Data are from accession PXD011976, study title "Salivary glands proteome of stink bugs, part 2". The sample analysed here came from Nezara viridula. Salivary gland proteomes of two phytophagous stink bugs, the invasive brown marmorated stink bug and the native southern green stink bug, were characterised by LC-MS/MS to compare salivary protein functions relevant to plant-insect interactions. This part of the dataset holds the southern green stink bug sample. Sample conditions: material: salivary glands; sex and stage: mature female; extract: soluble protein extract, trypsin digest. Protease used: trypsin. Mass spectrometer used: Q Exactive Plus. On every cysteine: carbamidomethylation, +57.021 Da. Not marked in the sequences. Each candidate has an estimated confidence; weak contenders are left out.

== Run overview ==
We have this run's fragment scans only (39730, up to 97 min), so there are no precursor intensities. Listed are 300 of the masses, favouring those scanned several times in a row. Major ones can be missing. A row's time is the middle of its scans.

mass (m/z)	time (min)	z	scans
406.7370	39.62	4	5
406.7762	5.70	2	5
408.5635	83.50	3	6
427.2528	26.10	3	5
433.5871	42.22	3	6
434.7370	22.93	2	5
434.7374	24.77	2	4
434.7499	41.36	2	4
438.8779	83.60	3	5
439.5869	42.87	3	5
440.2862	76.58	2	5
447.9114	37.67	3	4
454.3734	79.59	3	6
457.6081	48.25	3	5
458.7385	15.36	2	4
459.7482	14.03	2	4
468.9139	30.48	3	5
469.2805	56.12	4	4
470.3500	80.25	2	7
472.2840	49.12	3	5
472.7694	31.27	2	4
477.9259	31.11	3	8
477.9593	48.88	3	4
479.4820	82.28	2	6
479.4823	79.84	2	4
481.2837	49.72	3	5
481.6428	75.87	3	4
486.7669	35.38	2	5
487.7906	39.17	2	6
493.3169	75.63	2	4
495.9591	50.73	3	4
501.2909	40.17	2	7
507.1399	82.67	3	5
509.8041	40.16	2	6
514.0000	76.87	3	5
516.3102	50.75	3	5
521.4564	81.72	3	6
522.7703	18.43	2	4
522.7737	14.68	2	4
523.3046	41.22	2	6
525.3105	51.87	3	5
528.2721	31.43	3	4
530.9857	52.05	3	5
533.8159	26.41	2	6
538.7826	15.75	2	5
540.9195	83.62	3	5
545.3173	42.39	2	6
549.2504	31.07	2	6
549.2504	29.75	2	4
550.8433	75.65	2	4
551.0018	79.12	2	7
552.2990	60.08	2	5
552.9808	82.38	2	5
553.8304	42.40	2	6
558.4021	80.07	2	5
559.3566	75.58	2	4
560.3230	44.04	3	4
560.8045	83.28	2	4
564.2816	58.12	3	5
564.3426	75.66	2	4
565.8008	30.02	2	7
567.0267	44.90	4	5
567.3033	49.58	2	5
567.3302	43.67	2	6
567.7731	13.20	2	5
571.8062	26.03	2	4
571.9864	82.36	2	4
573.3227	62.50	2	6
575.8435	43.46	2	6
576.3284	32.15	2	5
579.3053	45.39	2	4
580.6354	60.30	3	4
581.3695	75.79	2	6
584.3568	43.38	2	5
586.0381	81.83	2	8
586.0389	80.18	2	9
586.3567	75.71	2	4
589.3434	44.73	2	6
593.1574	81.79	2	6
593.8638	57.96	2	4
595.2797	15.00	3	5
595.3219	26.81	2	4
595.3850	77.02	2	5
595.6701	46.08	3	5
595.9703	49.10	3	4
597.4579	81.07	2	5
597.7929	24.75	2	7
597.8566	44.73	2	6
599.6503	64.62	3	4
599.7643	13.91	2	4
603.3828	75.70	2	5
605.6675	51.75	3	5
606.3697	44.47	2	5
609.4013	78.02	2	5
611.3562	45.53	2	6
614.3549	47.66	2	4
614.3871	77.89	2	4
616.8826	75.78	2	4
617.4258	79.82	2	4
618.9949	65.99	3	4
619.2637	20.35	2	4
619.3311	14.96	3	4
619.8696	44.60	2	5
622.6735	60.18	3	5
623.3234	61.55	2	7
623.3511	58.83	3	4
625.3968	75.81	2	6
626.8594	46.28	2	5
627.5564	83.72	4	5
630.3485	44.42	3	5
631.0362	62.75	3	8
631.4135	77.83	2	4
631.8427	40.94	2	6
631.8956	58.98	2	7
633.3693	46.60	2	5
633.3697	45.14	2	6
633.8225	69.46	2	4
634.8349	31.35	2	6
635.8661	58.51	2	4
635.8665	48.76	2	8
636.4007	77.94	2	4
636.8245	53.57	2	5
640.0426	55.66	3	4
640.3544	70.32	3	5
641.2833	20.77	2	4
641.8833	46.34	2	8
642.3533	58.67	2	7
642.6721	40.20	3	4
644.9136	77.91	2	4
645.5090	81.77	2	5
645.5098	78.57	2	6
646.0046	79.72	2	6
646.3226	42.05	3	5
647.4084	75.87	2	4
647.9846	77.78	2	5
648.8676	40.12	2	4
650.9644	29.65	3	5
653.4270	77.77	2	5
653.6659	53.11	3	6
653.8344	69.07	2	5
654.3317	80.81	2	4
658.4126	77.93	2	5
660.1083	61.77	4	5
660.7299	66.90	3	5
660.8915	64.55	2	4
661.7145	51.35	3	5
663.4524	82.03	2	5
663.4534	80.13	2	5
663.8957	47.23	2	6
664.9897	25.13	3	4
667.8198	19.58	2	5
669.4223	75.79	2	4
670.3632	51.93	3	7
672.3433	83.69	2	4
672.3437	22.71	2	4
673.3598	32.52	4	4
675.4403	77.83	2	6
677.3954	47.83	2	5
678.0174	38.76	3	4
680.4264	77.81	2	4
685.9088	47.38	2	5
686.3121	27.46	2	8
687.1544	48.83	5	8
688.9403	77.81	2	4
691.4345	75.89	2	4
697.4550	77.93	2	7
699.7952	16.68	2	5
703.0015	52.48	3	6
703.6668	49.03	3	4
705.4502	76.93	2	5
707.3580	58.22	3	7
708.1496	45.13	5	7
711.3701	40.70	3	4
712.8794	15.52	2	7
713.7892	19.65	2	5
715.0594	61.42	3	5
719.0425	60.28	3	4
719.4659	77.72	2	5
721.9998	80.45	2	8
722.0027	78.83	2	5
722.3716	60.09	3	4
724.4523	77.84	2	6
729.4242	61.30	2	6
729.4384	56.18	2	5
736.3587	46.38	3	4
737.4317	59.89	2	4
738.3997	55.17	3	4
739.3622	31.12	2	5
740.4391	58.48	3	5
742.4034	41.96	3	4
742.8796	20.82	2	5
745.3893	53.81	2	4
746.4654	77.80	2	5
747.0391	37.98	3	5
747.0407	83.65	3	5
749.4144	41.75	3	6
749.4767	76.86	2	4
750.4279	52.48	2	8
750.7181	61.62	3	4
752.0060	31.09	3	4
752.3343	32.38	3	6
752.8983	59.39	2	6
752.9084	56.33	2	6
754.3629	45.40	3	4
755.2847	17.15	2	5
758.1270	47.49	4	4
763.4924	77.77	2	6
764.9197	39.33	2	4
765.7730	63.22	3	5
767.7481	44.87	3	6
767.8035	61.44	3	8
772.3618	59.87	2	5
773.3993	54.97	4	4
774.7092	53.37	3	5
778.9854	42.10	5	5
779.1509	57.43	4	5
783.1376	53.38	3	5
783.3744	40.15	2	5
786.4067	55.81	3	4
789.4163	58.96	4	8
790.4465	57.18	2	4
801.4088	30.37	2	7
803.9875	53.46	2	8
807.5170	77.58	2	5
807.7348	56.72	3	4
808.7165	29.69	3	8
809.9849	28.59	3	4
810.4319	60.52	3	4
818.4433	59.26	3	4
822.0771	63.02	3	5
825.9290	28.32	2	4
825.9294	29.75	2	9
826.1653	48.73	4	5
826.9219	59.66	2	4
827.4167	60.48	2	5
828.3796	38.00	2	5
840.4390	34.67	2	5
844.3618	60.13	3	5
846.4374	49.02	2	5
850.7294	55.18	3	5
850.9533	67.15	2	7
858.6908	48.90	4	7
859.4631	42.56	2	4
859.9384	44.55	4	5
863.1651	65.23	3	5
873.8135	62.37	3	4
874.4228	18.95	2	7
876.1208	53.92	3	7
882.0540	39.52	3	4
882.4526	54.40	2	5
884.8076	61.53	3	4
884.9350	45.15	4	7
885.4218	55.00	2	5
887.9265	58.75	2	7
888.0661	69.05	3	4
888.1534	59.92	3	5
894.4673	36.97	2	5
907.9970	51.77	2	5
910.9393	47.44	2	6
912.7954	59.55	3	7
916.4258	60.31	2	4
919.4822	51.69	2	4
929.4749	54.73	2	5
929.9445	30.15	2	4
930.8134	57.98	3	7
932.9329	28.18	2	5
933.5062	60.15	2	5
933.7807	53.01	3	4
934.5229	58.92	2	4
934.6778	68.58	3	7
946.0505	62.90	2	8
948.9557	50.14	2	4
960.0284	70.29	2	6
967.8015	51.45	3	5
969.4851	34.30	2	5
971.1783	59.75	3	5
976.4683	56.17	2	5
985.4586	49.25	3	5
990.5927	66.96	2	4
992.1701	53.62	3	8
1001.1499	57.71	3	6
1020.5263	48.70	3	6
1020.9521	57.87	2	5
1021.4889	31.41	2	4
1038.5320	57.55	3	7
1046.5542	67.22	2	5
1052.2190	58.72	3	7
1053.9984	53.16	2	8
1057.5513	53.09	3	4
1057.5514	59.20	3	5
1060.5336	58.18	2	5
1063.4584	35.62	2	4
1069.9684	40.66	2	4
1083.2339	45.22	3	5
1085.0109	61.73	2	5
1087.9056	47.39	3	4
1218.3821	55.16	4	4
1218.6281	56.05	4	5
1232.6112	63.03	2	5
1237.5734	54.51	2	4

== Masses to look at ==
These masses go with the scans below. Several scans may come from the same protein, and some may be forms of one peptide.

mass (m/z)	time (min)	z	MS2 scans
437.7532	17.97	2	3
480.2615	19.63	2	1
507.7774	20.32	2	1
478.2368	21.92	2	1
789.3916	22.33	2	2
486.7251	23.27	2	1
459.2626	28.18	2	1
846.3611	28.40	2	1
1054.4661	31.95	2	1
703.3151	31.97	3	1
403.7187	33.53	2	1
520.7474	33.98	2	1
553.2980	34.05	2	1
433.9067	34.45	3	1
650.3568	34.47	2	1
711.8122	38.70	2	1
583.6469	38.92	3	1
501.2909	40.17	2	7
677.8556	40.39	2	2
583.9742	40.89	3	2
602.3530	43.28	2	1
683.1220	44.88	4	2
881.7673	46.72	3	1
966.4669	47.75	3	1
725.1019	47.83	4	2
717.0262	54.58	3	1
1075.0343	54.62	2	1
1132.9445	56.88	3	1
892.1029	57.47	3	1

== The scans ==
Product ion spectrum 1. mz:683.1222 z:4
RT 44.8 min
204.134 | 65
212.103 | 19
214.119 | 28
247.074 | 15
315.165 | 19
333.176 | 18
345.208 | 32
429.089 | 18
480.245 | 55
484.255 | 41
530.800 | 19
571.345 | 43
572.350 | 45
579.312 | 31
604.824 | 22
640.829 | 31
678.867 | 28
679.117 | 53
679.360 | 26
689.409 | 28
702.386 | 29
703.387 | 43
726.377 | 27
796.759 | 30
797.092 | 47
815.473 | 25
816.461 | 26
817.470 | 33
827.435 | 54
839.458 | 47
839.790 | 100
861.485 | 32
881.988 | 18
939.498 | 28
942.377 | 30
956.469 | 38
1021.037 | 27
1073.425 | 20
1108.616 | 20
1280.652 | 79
Peak labels: 204.134 y_2; 212.103 internal PN; 214.119 b_2; 315.165 y_3-H2O; 333.176 y_3; 345.208 b_6(2+); 480.245 y_4; 484.255 b_8(2+); 579.312 y_5; 604.824 b_10(2+); 640.829 y_11(2+); 678.867 parent-NH3(4+); 679.117 parent-NH3(4+) 13C; 689.409 b_6; 726.377 y_6; 796.759 y_20(3+); 797.092 y_20(3+) 13C; 827.435 y_7; 839.458 y_21(3+); 839.790 y_21(3+) 13C; 881.988 y_15(2+); 939.498 y_16(2+); 956.469 y_8; 1021.037 y_17(2+); 1280.652 y_11
Hits:
  NVKPLHYDLQLKPNLETFVFEGK	high, 99%

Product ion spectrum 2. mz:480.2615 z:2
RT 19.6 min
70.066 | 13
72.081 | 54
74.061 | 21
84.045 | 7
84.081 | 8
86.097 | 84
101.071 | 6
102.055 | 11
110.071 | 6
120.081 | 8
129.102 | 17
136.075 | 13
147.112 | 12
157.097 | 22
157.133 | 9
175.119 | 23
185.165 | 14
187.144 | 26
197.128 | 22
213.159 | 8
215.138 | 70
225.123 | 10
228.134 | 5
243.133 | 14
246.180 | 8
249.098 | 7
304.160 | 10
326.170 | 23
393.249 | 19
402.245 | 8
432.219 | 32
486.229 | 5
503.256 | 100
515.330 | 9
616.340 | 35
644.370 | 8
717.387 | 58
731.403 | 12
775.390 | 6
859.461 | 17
Peak labels: 74.061 imm(T); 84.045 imm(E-H2O); 86.097 imm(L/I); 101.071 imm(Q); 102.055 a_1; 175.119 y_1; 215.138 a_2; 225.123 b_2-H2O; 243.133 b_2; 304.160 y_2; 326.170 b_3-H2O; 432.219 y_3; 486.229 y_4-NH3; 503.256 y_4; 616.340 y_5; 717.387 y_6
Hits:
  ELTLAQER	high, 99%

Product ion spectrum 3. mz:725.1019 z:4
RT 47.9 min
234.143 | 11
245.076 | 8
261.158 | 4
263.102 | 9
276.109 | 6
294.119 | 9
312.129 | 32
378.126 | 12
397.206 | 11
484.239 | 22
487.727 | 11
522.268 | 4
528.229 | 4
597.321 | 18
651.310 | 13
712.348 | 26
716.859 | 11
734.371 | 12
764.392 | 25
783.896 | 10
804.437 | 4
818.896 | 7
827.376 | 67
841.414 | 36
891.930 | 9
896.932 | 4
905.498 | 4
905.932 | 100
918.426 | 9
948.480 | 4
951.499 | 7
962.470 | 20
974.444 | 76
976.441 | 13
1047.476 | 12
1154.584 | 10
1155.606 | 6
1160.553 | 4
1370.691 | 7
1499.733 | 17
Peak labels: 234.143 y_2; 245.076 internal DE; 261.158 internal IF; 263.102 internal FD; 294.119 b_3-H2O; 312.129 b_3; 378.126 internal FDD; 397.206 y_3; 484.239 y_4; 487.727 y_8(2+); 522.268 b_5; 528.229 internal PSEVD; 597.321 y_5; 651.310 b_6; 712.348 y_6; 734.371 b_14(2+); 764.392 b_7; 783.896 b_15(2+); 827.376 y_7; 841.414 b_16(2+); 896.932 b_17-H2O(2+); 905.932 b_17(2+); 962.470 b_18(2+); 974.444 y_8; 1154.584 b_11
Hits:
  SSHPIEIPVGHPSEVDEIFDDISYSK	high, 99%

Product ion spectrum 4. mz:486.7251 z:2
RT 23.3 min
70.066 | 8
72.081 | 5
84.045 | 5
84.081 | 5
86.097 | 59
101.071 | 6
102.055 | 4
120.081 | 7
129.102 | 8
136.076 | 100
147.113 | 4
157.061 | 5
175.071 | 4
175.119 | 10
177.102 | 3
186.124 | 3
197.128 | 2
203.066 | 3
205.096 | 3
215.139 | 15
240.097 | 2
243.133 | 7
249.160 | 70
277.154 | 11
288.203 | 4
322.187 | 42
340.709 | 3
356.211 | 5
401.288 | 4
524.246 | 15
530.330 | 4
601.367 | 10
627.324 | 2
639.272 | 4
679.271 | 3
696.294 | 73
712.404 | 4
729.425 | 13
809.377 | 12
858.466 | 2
Peak labels: 86.097 imm(L/I); 120.081 imm(F); 136.076 imm(Y); 175.071 internal DS-CO; 175.119 y_1; 203.066 internal DS; 249.160 a_2; 277.154 b_2; 322.187 y_2; 524.246 y_4; 639.272 y_5; 679.271 y_6-NH3; 696.294 y_6; 809.377 y_7
Hits:
  YLGDSDFR	high, 99%

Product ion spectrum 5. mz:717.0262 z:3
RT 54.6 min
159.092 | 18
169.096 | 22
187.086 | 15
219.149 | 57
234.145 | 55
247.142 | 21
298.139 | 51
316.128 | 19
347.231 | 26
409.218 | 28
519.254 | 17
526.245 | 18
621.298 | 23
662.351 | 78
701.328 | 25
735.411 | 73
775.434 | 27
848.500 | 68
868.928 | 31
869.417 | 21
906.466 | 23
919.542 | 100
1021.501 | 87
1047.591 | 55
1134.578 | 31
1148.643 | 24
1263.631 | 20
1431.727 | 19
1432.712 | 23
Peak labels: 159.092 imm(W); 169.096 internal PA; 219.149 a_2; 234.145 y_2; 247.142 b_2; 298.139 internal PAE; 316.128 internal WE; 347.231 y_3; 519.254 b_5; 662.351 y_5; 701.328 b_7-NH3; 775.434 y_6; 869.417 b_9-NH3; 906.466 y_7; 1021.501 y_8; 1134.578 y_9; 1263.631 y_10; 1431.727 y_12
Hits:
  FVTGNAQPAEIDMLWELSK	high, 99%

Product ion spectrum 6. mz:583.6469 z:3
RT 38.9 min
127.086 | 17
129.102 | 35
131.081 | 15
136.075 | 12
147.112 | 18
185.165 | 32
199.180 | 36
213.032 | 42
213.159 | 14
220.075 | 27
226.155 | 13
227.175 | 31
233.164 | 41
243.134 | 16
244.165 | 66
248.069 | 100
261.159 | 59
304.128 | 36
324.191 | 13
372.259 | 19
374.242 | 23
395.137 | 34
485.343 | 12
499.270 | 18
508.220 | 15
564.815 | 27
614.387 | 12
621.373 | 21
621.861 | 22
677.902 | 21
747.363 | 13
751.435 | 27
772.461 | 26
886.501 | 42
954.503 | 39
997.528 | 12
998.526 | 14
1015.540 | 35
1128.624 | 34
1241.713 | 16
Peak labels: 129.102 y_1-H2O; 147.112 y_1; 199.180 internal LL-CO; 220.075 a_2; 226.155 y_2-H2O; 227.175 internal LL; 233.164 internal FL-CO; 243.134 internal LE; 244.165 y_2; 248.069 b_2; 261.159 internal FL; 372.259 y_3; 374.242 internal FLL; 395.137 b_3; 485.343 y_4; 499.270 y_9-H2O(2+); 508.220 b_4; 564.815 y_10(2+); 614.387 y_5; 677.902 y_12(2+); 751.435 y_13(2+); 772.461 y_7; 886.501 y_8; 997.528 y_9-H2O; 998.526 y_9-H2O 13C; 1015.540 y_9; 1128.624 y_10; 1241.713 y_11
Hits:
  SCFLLLENGTELKPK	high, 99%

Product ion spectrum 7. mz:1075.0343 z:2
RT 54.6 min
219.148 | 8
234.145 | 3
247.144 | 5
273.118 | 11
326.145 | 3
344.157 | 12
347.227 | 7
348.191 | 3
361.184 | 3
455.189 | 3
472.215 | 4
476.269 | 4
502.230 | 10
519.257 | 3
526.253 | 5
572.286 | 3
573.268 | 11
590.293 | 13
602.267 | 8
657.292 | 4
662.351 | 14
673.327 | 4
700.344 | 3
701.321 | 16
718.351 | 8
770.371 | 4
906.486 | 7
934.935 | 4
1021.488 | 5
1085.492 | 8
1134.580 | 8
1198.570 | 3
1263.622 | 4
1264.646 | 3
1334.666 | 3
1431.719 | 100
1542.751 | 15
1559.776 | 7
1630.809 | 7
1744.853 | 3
Same neutral mass as scan 5, at another charge and at about the same time. Shared peaks include that scan's b_2, b_5, y_2, y_3, y_5, y_9, y_10 and y_12.
Peak labels: 219.148 a_2; 234.145 y_2; 247.144 b_2; 273.118 internal TGN; 344.157 internal TGNA; 347.227 y_3; 348.191 b_3; 476.269 y_4; 502.230 b_5-NH3; 519.257 b_5; 526.253 internal PAEID; 572.286 b_6-H2O; 573.268 b_6-NH3; 590.293 b_6; 657.292 internal PAEIDM; 662.351 y_5; 700.344 b_7-H2O; 701.321 b_7-NH3; 718.351 b_7; 1134.580 y_9; 1263.622 y_10; 1334.666 y_11; 1431.719 y_12; 1542.751 y_13-NH3; 1559.776 y_13; 1630.809 y_14; 1744.853 y_15
Hits:
  FVTGNAQPAEIDMLWELSK	high, 99%

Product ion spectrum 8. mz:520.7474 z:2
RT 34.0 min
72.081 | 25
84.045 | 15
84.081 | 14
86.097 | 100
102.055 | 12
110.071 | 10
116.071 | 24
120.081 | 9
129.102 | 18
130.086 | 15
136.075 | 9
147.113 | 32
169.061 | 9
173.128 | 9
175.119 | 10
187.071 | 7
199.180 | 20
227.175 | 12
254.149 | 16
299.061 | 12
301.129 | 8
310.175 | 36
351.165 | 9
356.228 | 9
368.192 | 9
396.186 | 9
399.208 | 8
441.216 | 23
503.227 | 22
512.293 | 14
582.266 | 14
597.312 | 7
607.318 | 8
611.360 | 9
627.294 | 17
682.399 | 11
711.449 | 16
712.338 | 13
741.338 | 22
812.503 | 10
Peak labels: 84.045 imm(E-H2O); 84.081 imm(K-NH3); 86.097 imm(L/I); 102.055 a_1; 129.102 y_1-H2O; 130.086 y_1-NH3; 136.075 imm(Y); 147.113 y_1; 169.061 b_2-H2O; 187.071 b_2; 301.129 internal NW; 310.175 y_2; 396.186 b_4-H2O; 441.216 y_3; 582.266 b_5-H2O; 627.294 y_4; 741.338 y_5
Hits:
  EGINWMYK	high, 99%

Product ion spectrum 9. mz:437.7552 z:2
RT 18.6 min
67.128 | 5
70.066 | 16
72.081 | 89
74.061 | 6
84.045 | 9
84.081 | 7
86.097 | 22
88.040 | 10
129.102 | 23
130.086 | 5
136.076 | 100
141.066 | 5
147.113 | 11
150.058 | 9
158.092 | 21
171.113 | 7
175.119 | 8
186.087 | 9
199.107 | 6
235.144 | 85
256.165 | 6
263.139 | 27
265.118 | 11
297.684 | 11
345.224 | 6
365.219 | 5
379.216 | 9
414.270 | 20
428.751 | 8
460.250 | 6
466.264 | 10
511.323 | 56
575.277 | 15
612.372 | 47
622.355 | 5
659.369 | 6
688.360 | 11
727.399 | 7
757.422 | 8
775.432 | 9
Peak labels: 70.066 imm(P); 72.081 imm(V); 74.061 imm(T); 84.081 imm(K-NH3); 129.102 y_1-H2O; 130.086 y_1-NH3; 136.076 imm(Y); 147.113 y_1; 171.113 internal AV; 199.107 internal TP; 235.144 a_2; 256.165 y_5(2+); 263.139 b_2; 265.118 internal YT; 297.684 y_6-H2O(2+); 365.219 internal PPAV; 379.216 y_7-H2O(2+); 414.270 y_4; 428.751 parent-H2O(2+); 511.323 y_5; 612.372 y_6; 757.422 y_7-H2O; 775.432 y_7
Hits:
  VYTPPAVK	high, 99%
Probably co-isolated: NALDDAVR [z=2] - 175.119 y_1; 186.087 b_2; 345.224 y_3; 460.250 y_4; 575.277 y_5; 688.360 y_6

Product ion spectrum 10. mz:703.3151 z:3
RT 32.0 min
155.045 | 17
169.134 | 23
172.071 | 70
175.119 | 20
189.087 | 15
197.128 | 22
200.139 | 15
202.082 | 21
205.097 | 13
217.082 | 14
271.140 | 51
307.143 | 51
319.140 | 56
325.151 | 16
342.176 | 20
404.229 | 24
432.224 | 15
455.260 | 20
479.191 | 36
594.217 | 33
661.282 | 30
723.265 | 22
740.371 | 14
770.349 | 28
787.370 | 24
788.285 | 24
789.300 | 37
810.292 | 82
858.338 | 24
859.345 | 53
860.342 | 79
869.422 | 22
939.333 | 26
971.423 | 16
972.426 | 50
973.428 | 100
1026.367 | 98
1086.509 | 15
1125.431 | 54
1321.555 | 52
Peak labels: 155.045 b_2-NH3; 169.134 internal PV-CO; 172.071 b_2; 189.087 internal SE-CO; 197.128 internal PV; 202.082 internal SN; 217.082 internal SE; 271.140 b_3; 307.143 y_2; 325.151 b_4-NH3; 342.176 b_4; 455.260 b_5; 479.191 y_4; 594.217 y_5; 661.282 y_12(2+); 723.265 y_6; 770.349 b_8-NH3; 787.370 b_8; 810.292 y_7; 939.333 y_8; 1026.367 y_9; 1125.431 y_10; 1321.555 y_12
Hits:
  GNVALSNMPVVSESEDGDCK	high, 99%
Probably co-isolated: FGNILASCSYDR [z=2] - 175.119 y_1; 205.097 b_2; 319.140 b_3; 432.224 b_4; 858.338 y_7; 971.423 y_8

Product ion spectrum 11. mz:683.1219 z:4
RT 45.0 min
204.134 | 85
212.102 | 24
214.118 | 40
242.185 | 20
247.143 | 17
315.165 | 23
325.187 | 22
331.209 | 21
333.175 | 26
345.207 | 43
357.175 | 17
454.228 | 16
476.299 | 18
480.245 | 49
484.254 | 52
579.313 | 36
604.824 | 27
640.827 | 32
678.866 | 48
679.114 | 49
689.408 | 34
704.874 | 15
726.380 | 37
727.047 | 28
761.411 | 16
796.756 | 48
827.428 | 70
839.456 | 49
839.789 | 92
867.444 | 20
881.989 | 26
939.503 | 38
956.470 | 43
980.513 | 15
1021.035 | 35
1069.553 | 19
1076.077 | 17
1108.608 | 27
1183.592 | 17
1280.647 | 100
Same precursor as scan 1 and at about the same time. Recurring here: scan 1's y_8, y_11, y_11(2+), y_15(2+), y_16(2+), y_17(2+), y_20(3+) and y_21(3+).
Peak labels: 204.134 y_2; 212.102 internal PN; 214.118 b_2; 242.185 internal LK; 247.143 internal FV; 315.165 y_3-H2O; 325.187 b_3-NH3; 333.175 y_3; 345.207 b_6(2+); 357.175 internal DLQ; 454.228 internal PNLE; 476.299 internal KPLH; 480.245 y_4; 484.254 b_8(2+); 579.313 y_5; 604.824 b_10(2+); 640.827 y_11(2+); 678.866 parent-NH3(4+); 679.114 parent-NH3(4+) 13C; 689.408 b_6; 704.874 y_12(2+); 726.380 y_6; 761.411 y_13(2+); 796.756 y_20(3+); 827.428 y_7; 839.456 y_21(3+); 839.789 y_21(3+) 13C; 881.989 y_15(2+); 939.503 y_16(2+); 956.470 y_8; 1021.035 y_17(2+); 1069.553 y_9; 1076.077 b_18(2+); 1183.592 y_10; 1280.647 y_11
Hits:
  NVKPLHYDLQLKPNLETFVFEGK	high, 99%

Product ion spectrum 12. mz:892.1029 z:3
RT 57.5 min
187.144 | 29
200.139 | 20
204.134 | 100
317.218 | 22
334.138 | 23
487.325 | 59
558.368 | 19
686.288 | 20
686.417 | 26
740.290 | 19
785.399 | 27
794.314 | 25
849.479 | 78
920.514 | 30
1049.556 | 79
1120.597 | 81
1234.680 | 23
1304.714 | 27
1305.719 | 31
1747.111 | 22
Peak labels: 204.134 y_2; 317.218 y_3; 334.138 b_3; 487.325 y_5; 558.368 y_6; 686.417 y_7; 740.290 b_6; 849.479 y_8; 920.514 y_9; 1049.556 y_10; 1120.597 y_11; 1304.714 y_13; 1305.719 y_13 13C
Hits:
  GEFYNEASNMQVAIAEAYQAGLIGK	high, 99%

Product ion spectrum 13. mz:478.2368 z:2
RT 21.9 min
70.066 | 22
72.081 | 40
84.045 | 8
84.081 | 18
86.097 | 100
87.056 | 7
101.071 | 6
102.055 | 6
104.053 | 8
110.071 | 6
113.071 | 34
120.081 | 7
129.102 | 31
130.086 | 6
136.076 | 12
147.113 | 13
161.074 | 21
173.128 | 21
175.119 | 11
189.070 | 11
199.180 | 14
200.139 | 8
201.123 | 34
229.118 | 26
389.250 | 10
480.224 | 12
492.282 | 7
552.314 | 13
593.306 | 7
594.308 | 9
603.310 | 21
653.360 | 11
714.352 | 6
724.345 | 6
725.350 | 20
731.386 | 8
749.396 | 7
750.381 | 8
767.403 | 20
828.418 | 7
Peak labels: 86.097 imm(L/I); 87.056 imm(N); 104.053 imm(M); 136.076 imm(Y); 161.074 a_2; 175.119 y_1; 189.070 b_2; 389.250 y_3; 552.314 y_4; 653.360 y_5; 749.396 y_6-H2O; 750.381 y_6-NH3; 767.403 y_6
Hits:
  GMNTYLTR	high, 99%

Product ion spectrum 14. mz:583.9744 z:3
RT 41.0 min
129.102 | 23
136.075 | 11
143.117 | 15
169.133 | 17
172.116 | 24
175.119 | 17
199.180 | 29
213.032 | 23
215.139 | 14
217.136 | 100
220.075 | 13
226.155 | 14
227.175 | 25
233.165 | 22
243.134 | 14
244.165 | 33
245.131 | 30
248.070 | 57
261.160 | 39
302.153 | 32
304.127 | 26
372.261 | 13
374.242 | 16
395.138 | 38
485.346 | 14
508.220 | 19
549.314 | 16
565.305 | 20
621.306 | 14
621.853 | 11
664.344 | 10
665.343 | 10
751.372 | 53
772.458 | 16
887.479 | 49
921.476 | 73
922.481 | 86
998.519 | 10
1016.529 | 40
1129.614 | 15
Relative to scan 6, this peptide measures about 0.98 Da heavier. Recurring here: that scan's b_2, b_3, b_4, y_2, y_3, y_4 and y_7. Moved by the same mass, divided by the ion's charge: that scan's y_8 to 887.479, y_9 to 1016.529, y_10 to 1129.614, y_10(2+) to 565.305.
Peak labels: 129.102 y_1-H2O; 220.075 a_2; 226.155 y_2-H2O; 244.165 y_2; 248.070 b_2; 372.261 y_3; 374.242 internal FLL; 395.138 b_3; 485.346 y_4; 508.220 b_4; 565.305 y_10(2+); 621.306 b_5; 621.853 y_11(2+); 772.458 y_7; 887.479 y_8; 998.519 y_9-H2O; 1016.529 y_9; 1129.614 y_10
Hits:
  SCFLLLEN(deam)GTELKPK	high, 99%

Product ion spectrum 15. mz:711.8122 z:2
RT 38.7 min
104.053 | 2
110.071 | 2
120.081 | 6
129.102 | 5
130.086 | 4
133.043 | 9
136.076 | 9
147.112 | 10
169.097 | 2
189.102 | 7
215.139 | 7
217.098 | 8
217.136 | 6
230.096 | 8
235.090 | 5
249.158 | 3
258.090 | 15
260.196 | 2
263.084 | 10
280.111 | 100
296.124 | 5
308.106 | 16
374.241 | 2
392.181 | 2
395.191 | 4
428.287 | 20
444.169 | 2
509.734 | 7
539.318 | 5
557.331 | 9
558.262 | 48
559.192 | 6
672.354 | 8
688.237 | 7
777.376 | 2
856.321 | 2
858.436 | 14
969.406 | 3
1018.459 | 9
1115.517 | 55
Peak labels: 120.081 imm(F); 129.102 y_1-H2O; 130.086 y_1-NH3; 133.043 a_1; 147.112 y_1; 169.097 internal PA; 230.096 internal PC-CO; 258.090 internal PC; 260.196 y_2; 280.111 a_2; 308.106 b_2; 428.287 y_4; 444.169 internal PCW; 509.734 y_8(2+); 539.318 y_5-H2O; 557.331 y_5; 558.262 y_9(2+); 559.192 internal PCWD; 672.354 y_6; 688.237 internal PCWDE; 858.436 y_7; 1018.459 y_8; 1115.517 y_9
Hits:
  CFPCWDEPAIK	high, 99%

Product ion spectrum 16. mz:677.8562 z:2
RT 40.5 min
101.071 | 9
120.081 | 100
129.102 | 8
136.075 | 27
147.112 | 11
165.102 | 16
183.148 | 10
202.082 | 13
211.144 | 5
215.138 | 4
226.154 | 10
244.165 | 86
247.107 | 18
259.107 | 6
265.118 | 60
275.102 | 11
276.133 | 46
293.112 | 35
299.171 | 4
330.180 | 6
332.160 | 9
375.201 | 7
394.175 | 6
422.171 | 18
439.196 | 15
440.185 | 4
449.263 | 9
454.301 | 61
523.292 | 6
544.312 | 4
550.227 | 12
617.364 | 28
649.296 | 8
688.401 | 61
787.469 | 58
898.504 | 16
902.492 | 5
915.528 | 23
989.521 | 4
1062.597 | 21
Peak labels: 101.071 imm(Q); 120.081 imm(F); 129.102 y_1-H2O; 136.075 imm(Y); 147.112 y_1; 183.148 internal PL-CO; 211.144 internal PL; 226.154 y_2-H2O; 244.165 y_2; 265.118 a_2; 275.102 b_2-H2O; 276.133 internal FQ; 293.112 b_2; 299.171 internal QVA; 332.160 internal AYP; 375.201 internal FQV; 422.171 b_3-H2O; 439.196 internal YFQ; 440.185 b_3; 454.301 y_4; 523.292 y_9-NH3(2+); 550.227 b_4-H2O; 617.364 y_5; 649.296 b_5-H2O; 688.401 y_6; 787.469 y_7; 898.504 y_8-NH3; 915.528 y_8; 1062.597 y_9
Hits:
  EYFQVAYPLPK	high, 99%

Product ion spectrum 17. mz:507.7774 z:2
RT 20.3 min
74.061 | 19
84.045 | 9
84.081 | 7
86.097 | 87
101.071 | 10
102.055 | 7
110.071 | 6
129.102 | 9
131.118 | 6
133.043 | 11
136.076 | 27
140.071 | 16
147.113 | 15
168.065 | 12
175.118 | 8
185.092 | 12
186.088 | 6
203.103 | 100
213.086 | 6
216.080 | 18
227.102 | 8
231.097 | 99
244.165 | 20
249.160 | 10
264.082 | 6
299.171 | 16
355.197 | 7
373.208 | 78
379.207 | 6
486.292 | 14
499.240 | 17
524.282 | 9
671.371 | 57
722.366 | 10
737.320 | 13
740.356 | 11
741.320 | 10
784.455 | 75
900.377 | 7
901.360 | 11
Peak labels: 74.061 a_1; 84.045 imm(E-H2O); 84.081 imm(K-NH3); 86.097 imm(L/I); 101.071 imm(Q); 102.055 imm(E); 129.102 y_1-H2O; 147.113 y_1; 186.088 internal GQ; 203.103 a_2; 213.086 b_2-H2O; 227.102 internal PE; 231.097 b_2; 299.171 internal IGQ; 355.197 y_3-H2O; 373.208 y_3; 486.292 y_4; 671.371 y_6; 722.366 b_7-NH3; 784.455 y_7
Hits:
  TEIGQLPEK	high, 99%

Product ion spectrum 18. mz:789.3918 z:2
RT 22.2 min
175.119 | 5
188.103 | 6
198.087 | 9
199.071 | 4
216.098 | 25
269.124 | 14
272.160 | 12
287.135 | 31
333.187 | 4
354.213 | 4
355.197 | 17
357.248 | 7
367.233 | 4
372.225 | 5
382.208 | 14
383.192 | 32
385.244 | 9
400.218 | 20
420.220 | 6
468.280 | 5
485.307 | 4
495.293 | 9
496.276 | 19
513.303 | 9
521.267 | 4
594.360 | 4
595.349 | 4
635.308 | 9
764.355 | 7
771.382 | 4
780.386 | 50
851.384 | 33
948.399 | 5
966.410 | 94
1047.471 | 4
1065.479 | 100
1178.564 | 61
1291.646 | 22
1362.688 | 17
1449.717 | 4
Peak labels: 175.119 y_1; 188.103 a_2; 198.087 b_2-H2O; 199.071 b_2-NH3; 216.098 b_2; 269.124 b_3-H2O; 272.160 internal SAL; 287.135 b_3; 333.187 y_3; 372.225 a_4; 382.208 b_4-H2O; 383.192 b_4-NH3; 385.244 internal SALL; 400.218 b_4; 420.220 y_4; 485.307 a_5; 495.293 b_5-H2O; 496.276 b_5-NH3; 513.303 b_5; 521.267 y_5; 594.360 b_6-H2O; 595.349 b_6-NH3; 635.308 y_6; 764.355 y_7; 780.386 parent-H2O(2+); 851.384 y_8; 948.399 y_9-H2O; 966.410 y_9; 1047.471 y_10-H2O; 1065.479 y_10; 1178.564 y_11; 1291.646 y_12; 1362.688 y_13; 1449.717 y_14
Hits:
  QSALLVDSENTSASR	high, 99%

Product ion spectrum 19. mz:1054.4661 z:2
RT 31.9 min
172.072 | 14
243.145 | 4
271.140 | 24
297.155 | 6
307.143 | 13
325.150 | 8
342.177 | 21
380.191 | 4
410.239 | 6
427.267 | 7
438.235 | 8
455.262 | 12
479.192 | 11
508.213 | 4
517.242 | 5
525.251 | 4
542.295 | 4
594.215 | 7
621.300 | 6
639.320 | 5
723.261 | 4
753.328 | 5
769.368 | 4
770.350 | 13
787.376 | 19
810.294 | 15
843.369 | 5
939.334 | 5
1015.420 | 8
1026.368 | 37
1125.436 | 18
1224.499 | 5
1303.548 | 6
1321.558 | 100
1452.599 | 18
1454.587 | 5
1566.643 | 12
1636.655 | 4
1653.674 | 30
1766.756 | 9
Same neutral mass as scan 10, at another charge and at about the same time. Shared peaks include that scan's y_4, y_5, y_6, y_7, y_8, y_9, y_10 and y_12.
Peak labels: 172.072 b_2; 243.145 a_3; 271.140 b_3; 307.143 y_2; 325.150 b_4-NH3; 342.177 b_4; 427.267 a_5; 438.235 b_5-NH3; 455.262 b_5; 479.192 y_4; 542.295 b_6; 594.215 y_5; 723.261 y_6; 769.368 b_8-H2O; 770.350 b_8-NH3; 787.376 b_8; 810.294 y_7; 939.334 y_8; 1026.368 y_9; 1125.436 y_10; 1224.499 y_11; 1303.548 y_12-H2O; 1321.558 y_12; 1452.599 y_13; 1566.643 y_14; 1636.655 y_15-NH3; 1653.674 y_15; 1766.756 y_16
Hits:
  GNVALSNMPVVSESEDGDCK	high, 99%

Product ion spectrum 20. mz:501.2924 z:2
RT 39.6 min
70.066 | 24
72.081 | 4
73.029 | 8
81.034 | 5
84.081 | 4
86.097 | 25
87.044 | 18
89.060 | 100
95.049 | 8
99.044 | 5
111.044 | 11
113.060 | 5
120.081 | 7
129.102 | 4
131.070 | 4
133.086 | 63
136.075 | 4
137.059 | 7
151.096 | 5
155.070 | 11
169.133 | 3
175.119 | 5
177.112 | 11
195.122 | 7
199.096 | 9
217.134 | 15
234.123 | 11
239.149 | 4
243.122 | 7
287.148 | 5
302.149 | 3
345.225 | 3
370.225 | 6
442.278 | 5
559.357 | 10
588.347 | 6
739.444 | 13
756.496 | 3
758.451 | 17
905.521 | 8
Peak labels: no assignments
Hits: no peptide assigned

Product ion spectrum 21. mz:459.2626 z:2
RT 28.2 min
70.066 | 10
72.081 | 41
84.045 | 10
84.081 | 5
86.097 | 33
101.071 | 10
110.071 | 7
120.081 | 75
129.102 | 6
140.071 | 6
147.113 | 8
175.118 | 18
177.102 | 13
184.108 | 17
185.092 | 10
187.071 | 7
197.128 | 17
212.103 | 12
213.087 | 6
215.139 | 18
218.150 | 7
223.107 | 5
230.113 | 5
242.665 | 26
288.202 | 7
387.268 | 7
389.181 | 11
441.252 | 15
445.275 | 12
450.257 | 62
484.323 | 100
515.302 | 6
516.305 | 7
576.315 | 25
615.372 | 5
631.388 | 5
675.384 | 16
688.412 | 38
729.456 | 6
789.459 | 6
Peak labels: 70.066 imm(P); 72.081 imm(V); 84.045 imm(Q-NH3); 86.097 imm(L/I); 101.071 a_1; 120.081 imm(F); 175.118 y_1; 197.128 internal PV; 212.103 b_2-H2O; 213.087 b_2-NH3; 230.113 b_2; 242.665 y_4(2+); 288.202 y_2; 387.268 y_3; 450.257 parent-H2O(2+); 484.323 y_4; 631.388 y_5; 688.412 y_6; 789.459 y_7
Hits:
  QTGFPVIR	high, 99%

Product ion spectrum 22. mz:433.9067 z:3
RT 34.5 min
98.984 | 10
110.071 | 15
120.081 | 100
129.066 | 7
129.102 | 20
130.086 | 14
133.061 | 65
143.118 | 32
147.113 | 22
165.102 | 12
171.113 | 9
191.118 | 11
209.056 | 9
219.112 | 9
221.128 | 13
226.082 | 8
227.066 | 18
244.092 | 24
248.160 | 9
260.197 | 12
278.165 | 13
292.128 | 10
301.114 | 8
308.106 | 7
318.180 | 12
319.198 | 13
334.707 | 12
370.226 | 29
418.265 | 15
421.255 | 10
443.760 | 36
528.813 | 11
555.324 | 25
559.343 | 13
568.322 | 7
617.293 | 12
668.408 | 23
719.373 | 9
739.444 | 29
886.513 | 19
Peak labels: 110.071 imm(H); 120.081 imm(F); 129.102 y_1-H2O; 130.086 y_1-NH3; 143.118 internal GL-CO; 147.113 y_1; 171.113 internal GL; 191.118 internal FA-CO; 219.112 internal FA; 226.082 b_2-H2O; 227.066 b_2-NH3; 244.092 b_2; 248.160 y_2; 278.165 y_5(2+); 301.114 b_3; 318.180 internal GLF; 319.198 y_3; 334.707 y_6(2+); 370.226 y_7(2+); 418.265 y_4; 421.255 internal ALHV; 443.760 y_8(2+); 528.813 y_10(2+); 555.324 y_5; 668.408 y_6; 739.444 y_7; 886.513 y_8
Hits:
  DQGLFALHVATK	high, 99%

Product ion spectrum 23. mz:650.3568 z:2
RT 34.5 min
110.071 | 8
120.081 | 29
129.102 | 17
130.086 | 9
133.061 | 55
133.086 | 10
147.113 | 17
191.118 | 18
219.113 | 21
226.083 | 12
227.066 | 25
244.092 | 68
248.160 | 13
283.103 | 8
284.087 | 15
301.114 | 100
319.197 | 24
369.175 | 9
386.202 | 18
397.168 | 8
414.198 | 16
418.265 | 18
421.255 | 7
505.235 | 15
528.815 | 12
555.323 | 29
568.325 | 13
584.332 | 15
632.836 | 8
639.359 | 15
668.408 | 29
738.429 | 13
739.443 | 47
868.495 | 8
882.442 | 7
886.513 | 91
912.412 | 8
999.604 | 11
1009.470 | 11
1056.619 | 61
Same neutral mass as scan 22, at another charge and at about the same time. Recurring here: that scan's y_2, y_3, y_4, y_5, y_6, y_7, y_8 and y_10(2+).
Peak labels: 110.071 imm(H); 120.081 imm(F); 129.102 y_1-H2O; 130.086 y_1-NH3; 147.113 y_1; 191.118 internal FA-CO; 219.113 internal FA; 226.083 b_2-H2O; 227.066 b_2-NH3; 244.092 b_2; 248.160 y_2; 283.103 b_3-H2O; 284.087 b_3-NH3; 301.114 b_3; 319.197 y_3; 386.202 a_4; 397.168 b_4-NH3; 414.198 b_4; 418.265 y_4; 421.255 internal ALHV; 528.815 y_10(2+); 555.323 y_5; 584.332 y_11-NH3(2+); 668.408 y_6; 739.443 y_7; 868.495 y_8-H2O; 882.442 b_8; 886.513 y_8; 999.604 y_9; 1056.619 y_10
Hits:
  DQGLFALHVATK	high, 99%

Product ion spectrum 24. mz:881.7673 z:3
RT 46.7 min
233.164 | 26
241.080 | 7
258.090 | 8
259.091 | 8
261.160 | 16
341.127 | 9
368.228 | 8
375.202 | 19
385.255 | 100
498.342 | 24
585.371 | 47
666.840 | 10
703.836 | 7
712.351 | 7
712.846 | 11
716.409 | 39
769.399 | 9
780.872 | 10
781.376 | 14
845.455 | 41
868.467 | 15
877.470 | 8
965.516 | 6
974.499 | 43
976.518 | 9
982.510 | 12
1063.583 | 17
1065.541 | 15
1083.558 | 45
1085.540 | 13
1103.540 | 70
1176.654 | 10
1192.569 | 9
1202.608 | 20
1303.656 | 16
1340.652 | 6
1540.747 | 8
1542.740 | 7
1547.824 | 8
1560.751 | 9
Peak labels: 233.164 a_2; 241.080 internal EE-H2O; 258.090 internal PC; 259.091 internal EE; 261.160 b_2; 368.228 y_3-NH3; 375.202 b_3; 385.255 y_3; 498.342 y_4; 585.371 y_5; 716.409 y_6; 769.399 b_7; 780.872 y_13(2+); 781.376 y_13(2+) 13C; 845.455 y_7; 868.467 b_8; 974.499 y_8; 982.510 b_9; 1065.541 b_10-H2O; 1083.558 b_10; 1085.540 y_9-H2O; 1103.540 y_9; 1202.608 y_10; 1303.656 y_11; 1340.652 b_12; 1540.747 b_14; 1542.740 y_13-H2O; 1560.751 y_13
Hits:
  LFNISGHVNTPCTVEEEMSIPLR	high, 99%

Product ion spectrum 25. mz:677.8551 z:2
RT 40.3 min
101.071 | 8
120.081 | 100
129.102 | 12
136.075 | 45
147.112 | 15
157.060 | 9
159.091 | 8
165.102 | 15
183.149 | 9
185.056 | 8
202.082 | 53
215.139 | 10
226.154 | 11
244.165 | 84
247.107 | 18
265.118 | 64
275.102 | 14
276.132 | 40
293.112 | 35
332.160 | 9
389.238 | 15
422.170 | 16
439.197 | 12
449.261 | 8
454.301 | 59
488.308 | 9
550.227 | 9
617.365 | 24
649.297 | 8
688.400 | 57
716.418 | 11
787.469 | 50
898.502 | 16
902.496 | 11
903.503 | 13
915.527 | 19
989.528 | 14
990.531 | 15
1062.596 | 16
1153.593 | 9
The same precursor as scan 16 and at about the same time. The peaks in common include scan 16's y_1, y_2, y_4, y_5, y_6, y_7, y_8 and y_9.
Peak labels: 101.071 imm(Q); 120.081 imm(F); 129.102 y_1-H2O; 136.075 imm(Y); 147.112 y_1; 226.154 y_2-H2O; 244.165 y_2; 265.118 a_2; 275.102 b_2-H2O; 276.132 internal FQ; 293.112 b_2; 332.160 internal AYP; 422.170 b_3-H2O; 439.197 internal YFQ; 454.301 y_4; 550.227 b_4-H2O; 617.365 y_5; 649.297 b_5-H2O; 688.400 y_6; 787.469 y_7; 898.502 y_8-NH3; 915.527 y_8; 1062.596 y_9
Hits:
  EYFQVAYPLPK	high, 99%

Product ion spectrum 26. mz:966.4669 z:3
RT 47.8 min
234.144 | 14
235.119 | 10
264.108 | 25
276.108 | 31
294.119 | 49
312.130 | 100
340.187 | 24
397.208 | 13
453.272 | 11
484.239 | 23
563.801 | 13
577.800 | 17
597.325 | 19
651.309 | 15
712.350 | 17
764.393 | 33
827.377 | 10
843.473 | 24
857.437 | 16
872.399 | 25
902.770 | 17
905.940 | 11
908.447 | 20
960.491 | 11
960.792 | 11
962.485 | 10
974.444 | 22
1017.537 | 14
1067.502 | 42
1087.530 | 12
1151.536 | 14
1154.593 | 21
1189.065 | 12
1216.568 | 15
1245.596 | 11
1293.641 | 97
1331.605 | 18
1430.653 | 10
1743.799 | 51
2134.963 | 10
Same neutral mass as scan 3, in a different charge state and at about the same time. The peaks in common include scan 3's b_17(2+), y_2, y_3, y_4, y_5, y_6, y_7 and y_8.
Peak labels: 234.144 y_2; 235.119 internal HP; 294.119 b_3-H2O; 312.130 b_3; 340.187 internal PIE; 397.208 y_3; 453.272 internal PIEI; 484.239 y_4; 577.800 b_11(2+); 597.325 y_5; 651.309 b_6; 712.350 y_6; 764.393 b_7; 827.377 y_7; 872.399 y_15(2+); 905.940 b_17(2+); 908.447 y_24(3+); 960.792 parent-NH3(3+); 974.444 y_8; 1017.537 b_10; 1067.502 y_19(2+); 1087.530 y_9; 1154.593 b_11; 1216.568 y_10; 1293.641 y_23(2+); 1331.605 y_11; 1743.799 y_15
Hits:
  SSHPIEIPVGHPSEVDEIFDDISYSK	high, 99%

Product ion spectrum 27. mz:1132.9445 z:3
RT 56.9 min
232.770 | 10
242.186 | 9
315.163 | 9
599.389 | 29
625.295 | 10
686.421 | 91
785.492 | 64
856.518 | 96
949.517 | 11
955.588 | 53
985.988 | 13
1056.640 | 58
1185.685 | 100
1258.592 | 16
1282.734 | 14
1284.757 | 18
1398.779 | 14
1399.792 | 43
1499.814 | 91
Peak labels: 242.186 b_2; 599.389 y_5; 625.295 internal PPFPAD; 686.421 y_6; 785.492 y_7; 856.518 y_8; 949.517 b_18(2+); 955.588 y_9; 1056.640 y_10; 1185.685 y_11; 1282.734 b_12; 1284.757 y_12; 1398.779 y_13; 1499.814 y_14
Hits:
  LKPPFPADVGLFGCPTTVTNVETVAVSPTILR	fairly high, 90%

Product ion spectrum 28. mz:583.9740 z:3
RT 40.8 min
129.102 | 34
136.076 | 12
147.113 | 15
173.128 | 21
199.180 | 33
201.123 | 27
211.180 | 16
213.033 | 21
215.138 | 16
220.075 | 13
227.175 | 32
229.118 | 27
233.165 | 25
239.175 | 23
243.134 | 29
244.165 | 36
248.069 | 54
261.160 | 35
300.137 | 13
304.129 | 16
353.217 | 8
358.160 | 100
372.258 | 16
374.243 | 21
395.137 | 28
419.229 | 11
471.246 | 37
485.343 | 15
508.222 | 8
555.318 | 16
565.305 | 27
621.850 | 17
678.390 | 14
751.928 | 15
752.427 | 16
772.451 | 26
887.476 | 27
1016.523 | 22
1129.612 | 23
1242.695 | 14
The same precursor as scan 14 and at about the same time. Recurring here: scan 14's y_3, y_4, y_7, y_8, y_9, y_10, y_10(2+) and y_11(2+).
Peak labels: 129.102 y_1-H2O; 147.113 y_1; 220.075 a_2; 244.165 y_2; 248.069 b_2; 358.160 internal LEN(deam); 372.258 y_3; 374.243 internal FLL; 395.137 b_3; 471.246 internal LLEN(deam); 485.343 y_4; 508.222 b_4; 565.305 y_10(2+); 621.850 y_11(2+); 678.390 y_12(2+); 751.928 y_13(2+); 752.427 y_13(2+) 13C; 772.451 y_7; 887.476 y_8; 1016.523 y_9; 1129.612 y_10; 1242.695 y_11
Hits:
  SCFLLLEN(deam)GTELKPK	high, 99%

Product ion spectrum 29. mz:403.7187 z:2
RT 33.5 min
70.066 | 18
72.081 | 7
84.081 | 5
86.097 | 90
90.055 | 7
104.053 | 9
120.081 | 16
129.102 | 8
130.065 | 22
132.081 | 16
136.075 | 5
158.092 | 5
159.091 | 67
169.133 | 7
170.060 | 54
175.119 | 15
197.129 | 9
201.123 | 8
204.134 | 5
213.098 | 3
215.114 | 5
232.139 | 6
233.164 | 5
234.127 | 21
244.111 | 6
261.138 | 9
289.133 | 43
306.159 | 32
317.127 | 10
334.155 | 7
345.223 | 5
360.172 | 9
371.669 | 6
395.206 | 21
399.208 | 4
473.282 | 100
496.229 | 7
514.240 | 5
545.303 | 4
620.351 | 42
Peak labels: 86.097 imm(L/I); 120.081 imm(F); 158.092 y_1-NH3; 159.091 imm(W); 175.119 y_1; 215.114 y_2-NH3; 232.139 y_2; 306.159 a_2; 334.155 b_2; 345.223 y_3; 395.206 parent-NH3(2+); 473.282 y_5; 620.351 y_6
Hits:
  WFAGLGR	high, 98%

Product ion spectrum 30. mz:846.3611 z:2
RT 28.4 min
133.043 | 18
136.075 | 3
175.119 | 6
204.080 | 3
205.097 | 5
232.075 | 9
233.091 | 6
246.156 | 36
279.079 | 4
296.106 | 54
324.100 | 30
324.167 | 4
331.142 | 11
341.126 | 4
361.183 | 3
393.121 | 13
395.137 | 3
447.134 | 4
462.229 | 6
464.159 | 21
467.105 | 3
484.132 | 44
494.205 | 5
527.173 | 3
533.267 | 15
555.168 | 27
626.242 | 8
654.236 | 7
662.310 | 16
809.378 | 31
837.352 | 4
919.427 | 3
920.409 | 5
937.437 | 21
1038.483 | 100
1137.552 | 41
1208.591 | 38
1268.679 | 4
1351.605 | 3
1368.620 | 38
Peak labels: 133.043 a_1; 136.075 imm(Y); 175.119 y_1; 204.080 internal CA-CO; 232.075 internal CA; 246.156 y_2; 296.106 a_2; 324.100 b_2; 331.142 internal CAV; 361.183 y_3; 395.137 internal YCA; 462.229 y_4; 484.132 b_3; 494.205 internal YCAV; 527.173 a_4; 533.267 y_5; 555.168 b_4; 626.242 a_5; 654.236 b_5; 662.310 y_6; 809.378 y_7; 837.352 parent-H2O(2+); 919.427 y_8-H2O; 920.409 y_8-NH3; 937.437 y_8; 1038.483 y_9; 1137.552 y_10; 1208.591 y_11; 1351.605 y_12-NH3; 1368.620 y_12
Hits:
  CYCAVTQFEATDAR	high, 99%

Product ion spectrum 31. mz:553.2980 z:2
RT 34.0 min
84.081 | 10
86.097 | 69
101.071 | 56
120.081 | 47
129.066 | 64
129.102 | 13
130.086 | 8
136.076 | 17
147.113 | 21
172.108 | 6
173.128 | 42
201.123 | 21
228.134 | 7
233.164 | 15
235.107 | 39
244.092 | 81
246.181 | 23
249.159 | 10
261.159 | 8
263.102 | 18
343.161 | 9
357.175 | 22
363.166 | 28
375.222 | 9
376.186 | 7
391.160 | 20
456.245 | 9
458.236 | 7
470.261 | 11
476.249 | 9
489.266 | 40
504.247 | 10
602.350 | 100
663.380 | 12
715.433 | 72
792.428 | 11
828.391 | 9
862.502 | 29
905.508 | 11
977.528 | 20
Peak labels: 84.081 imm(K-NH3); 86.097 imm(L/I); 101.071 a_2; 120.081 imm(F); 129.066 b_2; 129.102 y_1-H2O; 130.086 y_1-NH3; 147.113 y_1; 228.134 internal IN; 233.164 internal FI-CO; 235.107 internal DF-CO; 244.092 b_3; 246.181 y_2; 261.159 internal FI; 263.102 internal DF; 343.161 internal NEV; 357.175 internal INE; 363.166 a_4; 375.222 y_3; 376.186 internal DFI; 391.160 b_4; 456.245 internal INEV; 470.261 internal IINE; 476.249 a_5; 489.266 y_4; 504.247 b_5; 602.350 y_5; 715.433 y_6; 862.502 y_7; 977.528 y_8
Hits:
  GADFIINEVK	high, 99%

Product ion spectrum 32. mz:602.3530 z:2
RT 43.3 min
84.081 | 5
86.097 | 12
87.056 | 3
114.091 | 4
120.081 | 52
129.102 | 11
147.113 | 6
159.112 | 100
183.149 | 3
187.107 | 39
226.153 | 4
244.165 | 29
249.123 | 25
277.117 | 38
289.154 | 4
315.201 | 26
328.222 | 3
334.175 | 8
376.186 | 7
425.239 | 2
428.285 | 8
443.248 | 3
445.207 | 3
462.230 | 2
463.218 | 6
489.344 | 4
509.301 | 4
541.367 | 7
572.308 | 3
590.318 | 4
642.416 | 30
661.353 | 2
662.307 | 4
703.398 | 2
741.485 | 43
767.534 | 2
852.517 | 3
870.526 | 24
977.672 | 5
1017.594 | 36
Peak labels: 84.081 imm(K-NH3); 86.097 imm(L/I); 120.081 imm(F); 129.102 y_1-H2O; 147.113 y_1; 159.112 a_2; 187.107 b_2; 226.153 y_2-H2O; 244.165 y_2; 249.123 internal FE-CO; 277.117 internal FE; 315.201 y_3; 328.222 internal TLI; 334.175 b_3; 376.186 internal VFE; 428.285 y_4; 443.248 internal EVTL; 445.207 b_4-H2O; 463.218 b_4; 509.301 y_9(2+); 541.367 y_5; 642.416 y_6; 741.485 y_7; 852.517 y_8-H2O; 870.526 y_8; 1017.594 y_9
Hits:
  SVFEVTLIAPK	high, 99%

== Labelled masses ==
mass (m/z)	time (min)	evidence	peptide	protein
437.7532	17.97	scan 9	VYTPPAVK	Aminopeptidase (A0A9P0MPH8)
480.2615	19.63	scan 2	ELTLAQER	Aminopeptidase (A0A9P0MPH8)
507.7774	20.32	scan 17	TEIGQLPEK	Aminopeptidase (A0A9P0MPH8)
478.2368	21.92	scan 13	GMNTYLTR	Aminopeptidase (A0A9P0MPH8)
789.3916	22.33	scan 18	QSALLVDSENTSASR	Aminopeptidase (A0A9P0MPH8)
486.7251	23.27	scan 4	YLGDSDFR	Aminopeptidase (A0A9P0MPH8)
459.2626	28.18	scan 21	QTGFPVIR	Aminopeptidase (A0A9P0MPH8)
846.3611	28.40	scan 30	CYCAVTQFEATDAR	Aminopeptidase (A0A9P0MPH8)
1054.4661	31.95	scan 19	GNVALSNMPVVSESEDGDCK	Aminopeptidase (A0A9P0MPH8)
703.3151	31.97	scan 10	GNVALSNMPVVSESEDGDCK	Aminopeptidase (A0A9P0MPH8)
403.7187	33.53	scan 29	WFAGLGR	NADH dehydrogenase [ubiquinone] flavoprotein 1, mitochondrial (A0A9P0H7P9)
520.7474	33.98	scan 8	EGINWMYK	NADH dehydrogenase [ubiquinone] flavoprotein 1, mitochondrial (A0A9P0H7P9)
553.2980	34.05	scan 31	GADFIINEVK	NADH dehydrogenase [ubiquinone] flavoprotein 1, mitochondrial (A0A9P0H7P9)
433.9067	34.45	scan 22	DQGLFALHVATK	Aminopeptidase (A0A9P0MPH8)
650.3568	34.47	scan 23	DQGLFALHVATK	Aminopeptidase (A0A9P0MPH8)
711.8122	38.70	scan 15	CFPCWDEPAIK	Aminopeptidase (A0A9P0MPH8)
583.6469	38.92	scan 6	SCFLLLENGTELKPK	Aminopeptidase (A0A9P0MPH8)
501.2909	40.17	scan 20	likely a PEG-type polymer or detergent, one of a series with steps of C2H4O	-
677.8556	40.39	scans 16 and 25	EYFQVAYPLPK	Aminopeptidase (A0A9P0MPH8)
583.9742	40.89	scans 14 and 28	SCFLLLEN(deam)GTELKPK	Aminopeptidase (A0A9P0MPH8)
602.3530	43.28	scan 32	SVFEVTLIAPK	Aminopeptidase (A0A9P0MPH8)
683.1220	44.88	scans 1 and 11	NVKPLHYDLQLKPNLETFVFEGK	Aminopeptidase (A0A9P0MPH8)
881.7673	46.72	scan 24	LFNISGHVNTPCTVEEEMSIPLR	NADH dehydrogenase [ubiquinone] flavoprotein 1, mitochondrial (A0A9P0H7P9)
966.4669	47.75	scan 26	SSHPIEIPVGHPSEVDEIFDDISYSK	Aminopeptidase (A0A9P0MPH8)
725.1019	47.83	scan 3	SSHPIEIPVGHPSEVDEIFDDISYSK	Aminopeptidase (A0A9P0MPH8)
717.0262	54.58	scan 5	FVTGNAQPAEIDMLWELSK	NADH dehydrogenase [ubiquinone] flavoprotein 1, mitochondrial (A0A9P0H7P9)
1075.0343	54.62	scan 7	FVTGNAQPAEIDMLWELSK	NADH dehydrogenase [ubiquinone] flavoprotein 1, mitochondrial (A0A9P0H7P9)
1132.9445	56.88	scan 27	LKPPFPADVGLFGCPTTVTNVETVAVSPTILR	NADH dehydrogenase [ubiquinone] flavoprotein 1, mitochondrial (A0A9P0H7P9)
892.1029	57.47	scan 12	GEFYNEASNMQVAIAEAYQAGLIGK	NADH dehydrogenase [ubiquinone] flavoprotein 1, mitochondrial (A0A9P0H7P9)

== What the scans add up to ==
- Scans 1, 2, 3, 4, 6, 9, 10, 11, 13, 14, 15, 16, 17, 18, 19, 21, 22, 23, 25, 26, 28, 30 and 32: 16 peptides of Aminopeptidase (NEZAVI_LOCUS7688, A0A9P0MPH8). These scans cover residues 84-92, 101-123, 148-162, 215-228, 230-271, 308-327, 334-344, 368-382, 455-480, 491-498, 500-507, 540-547 and 559-566 of its 951 residues.
- Scans 5, 7, 8, 12, 24, 27, 29 and 31: 7 peptides of NADH dehydrogenase [ubiquinone] flavoprotein 1, mitochondrial (NEZAVI_LOCUS6902, A0A9P0H7P9). These scans cover residues 81-90, 169-193, 234-265, 270-276, 284-306, 396-403 and 408-426 of its 474 residues.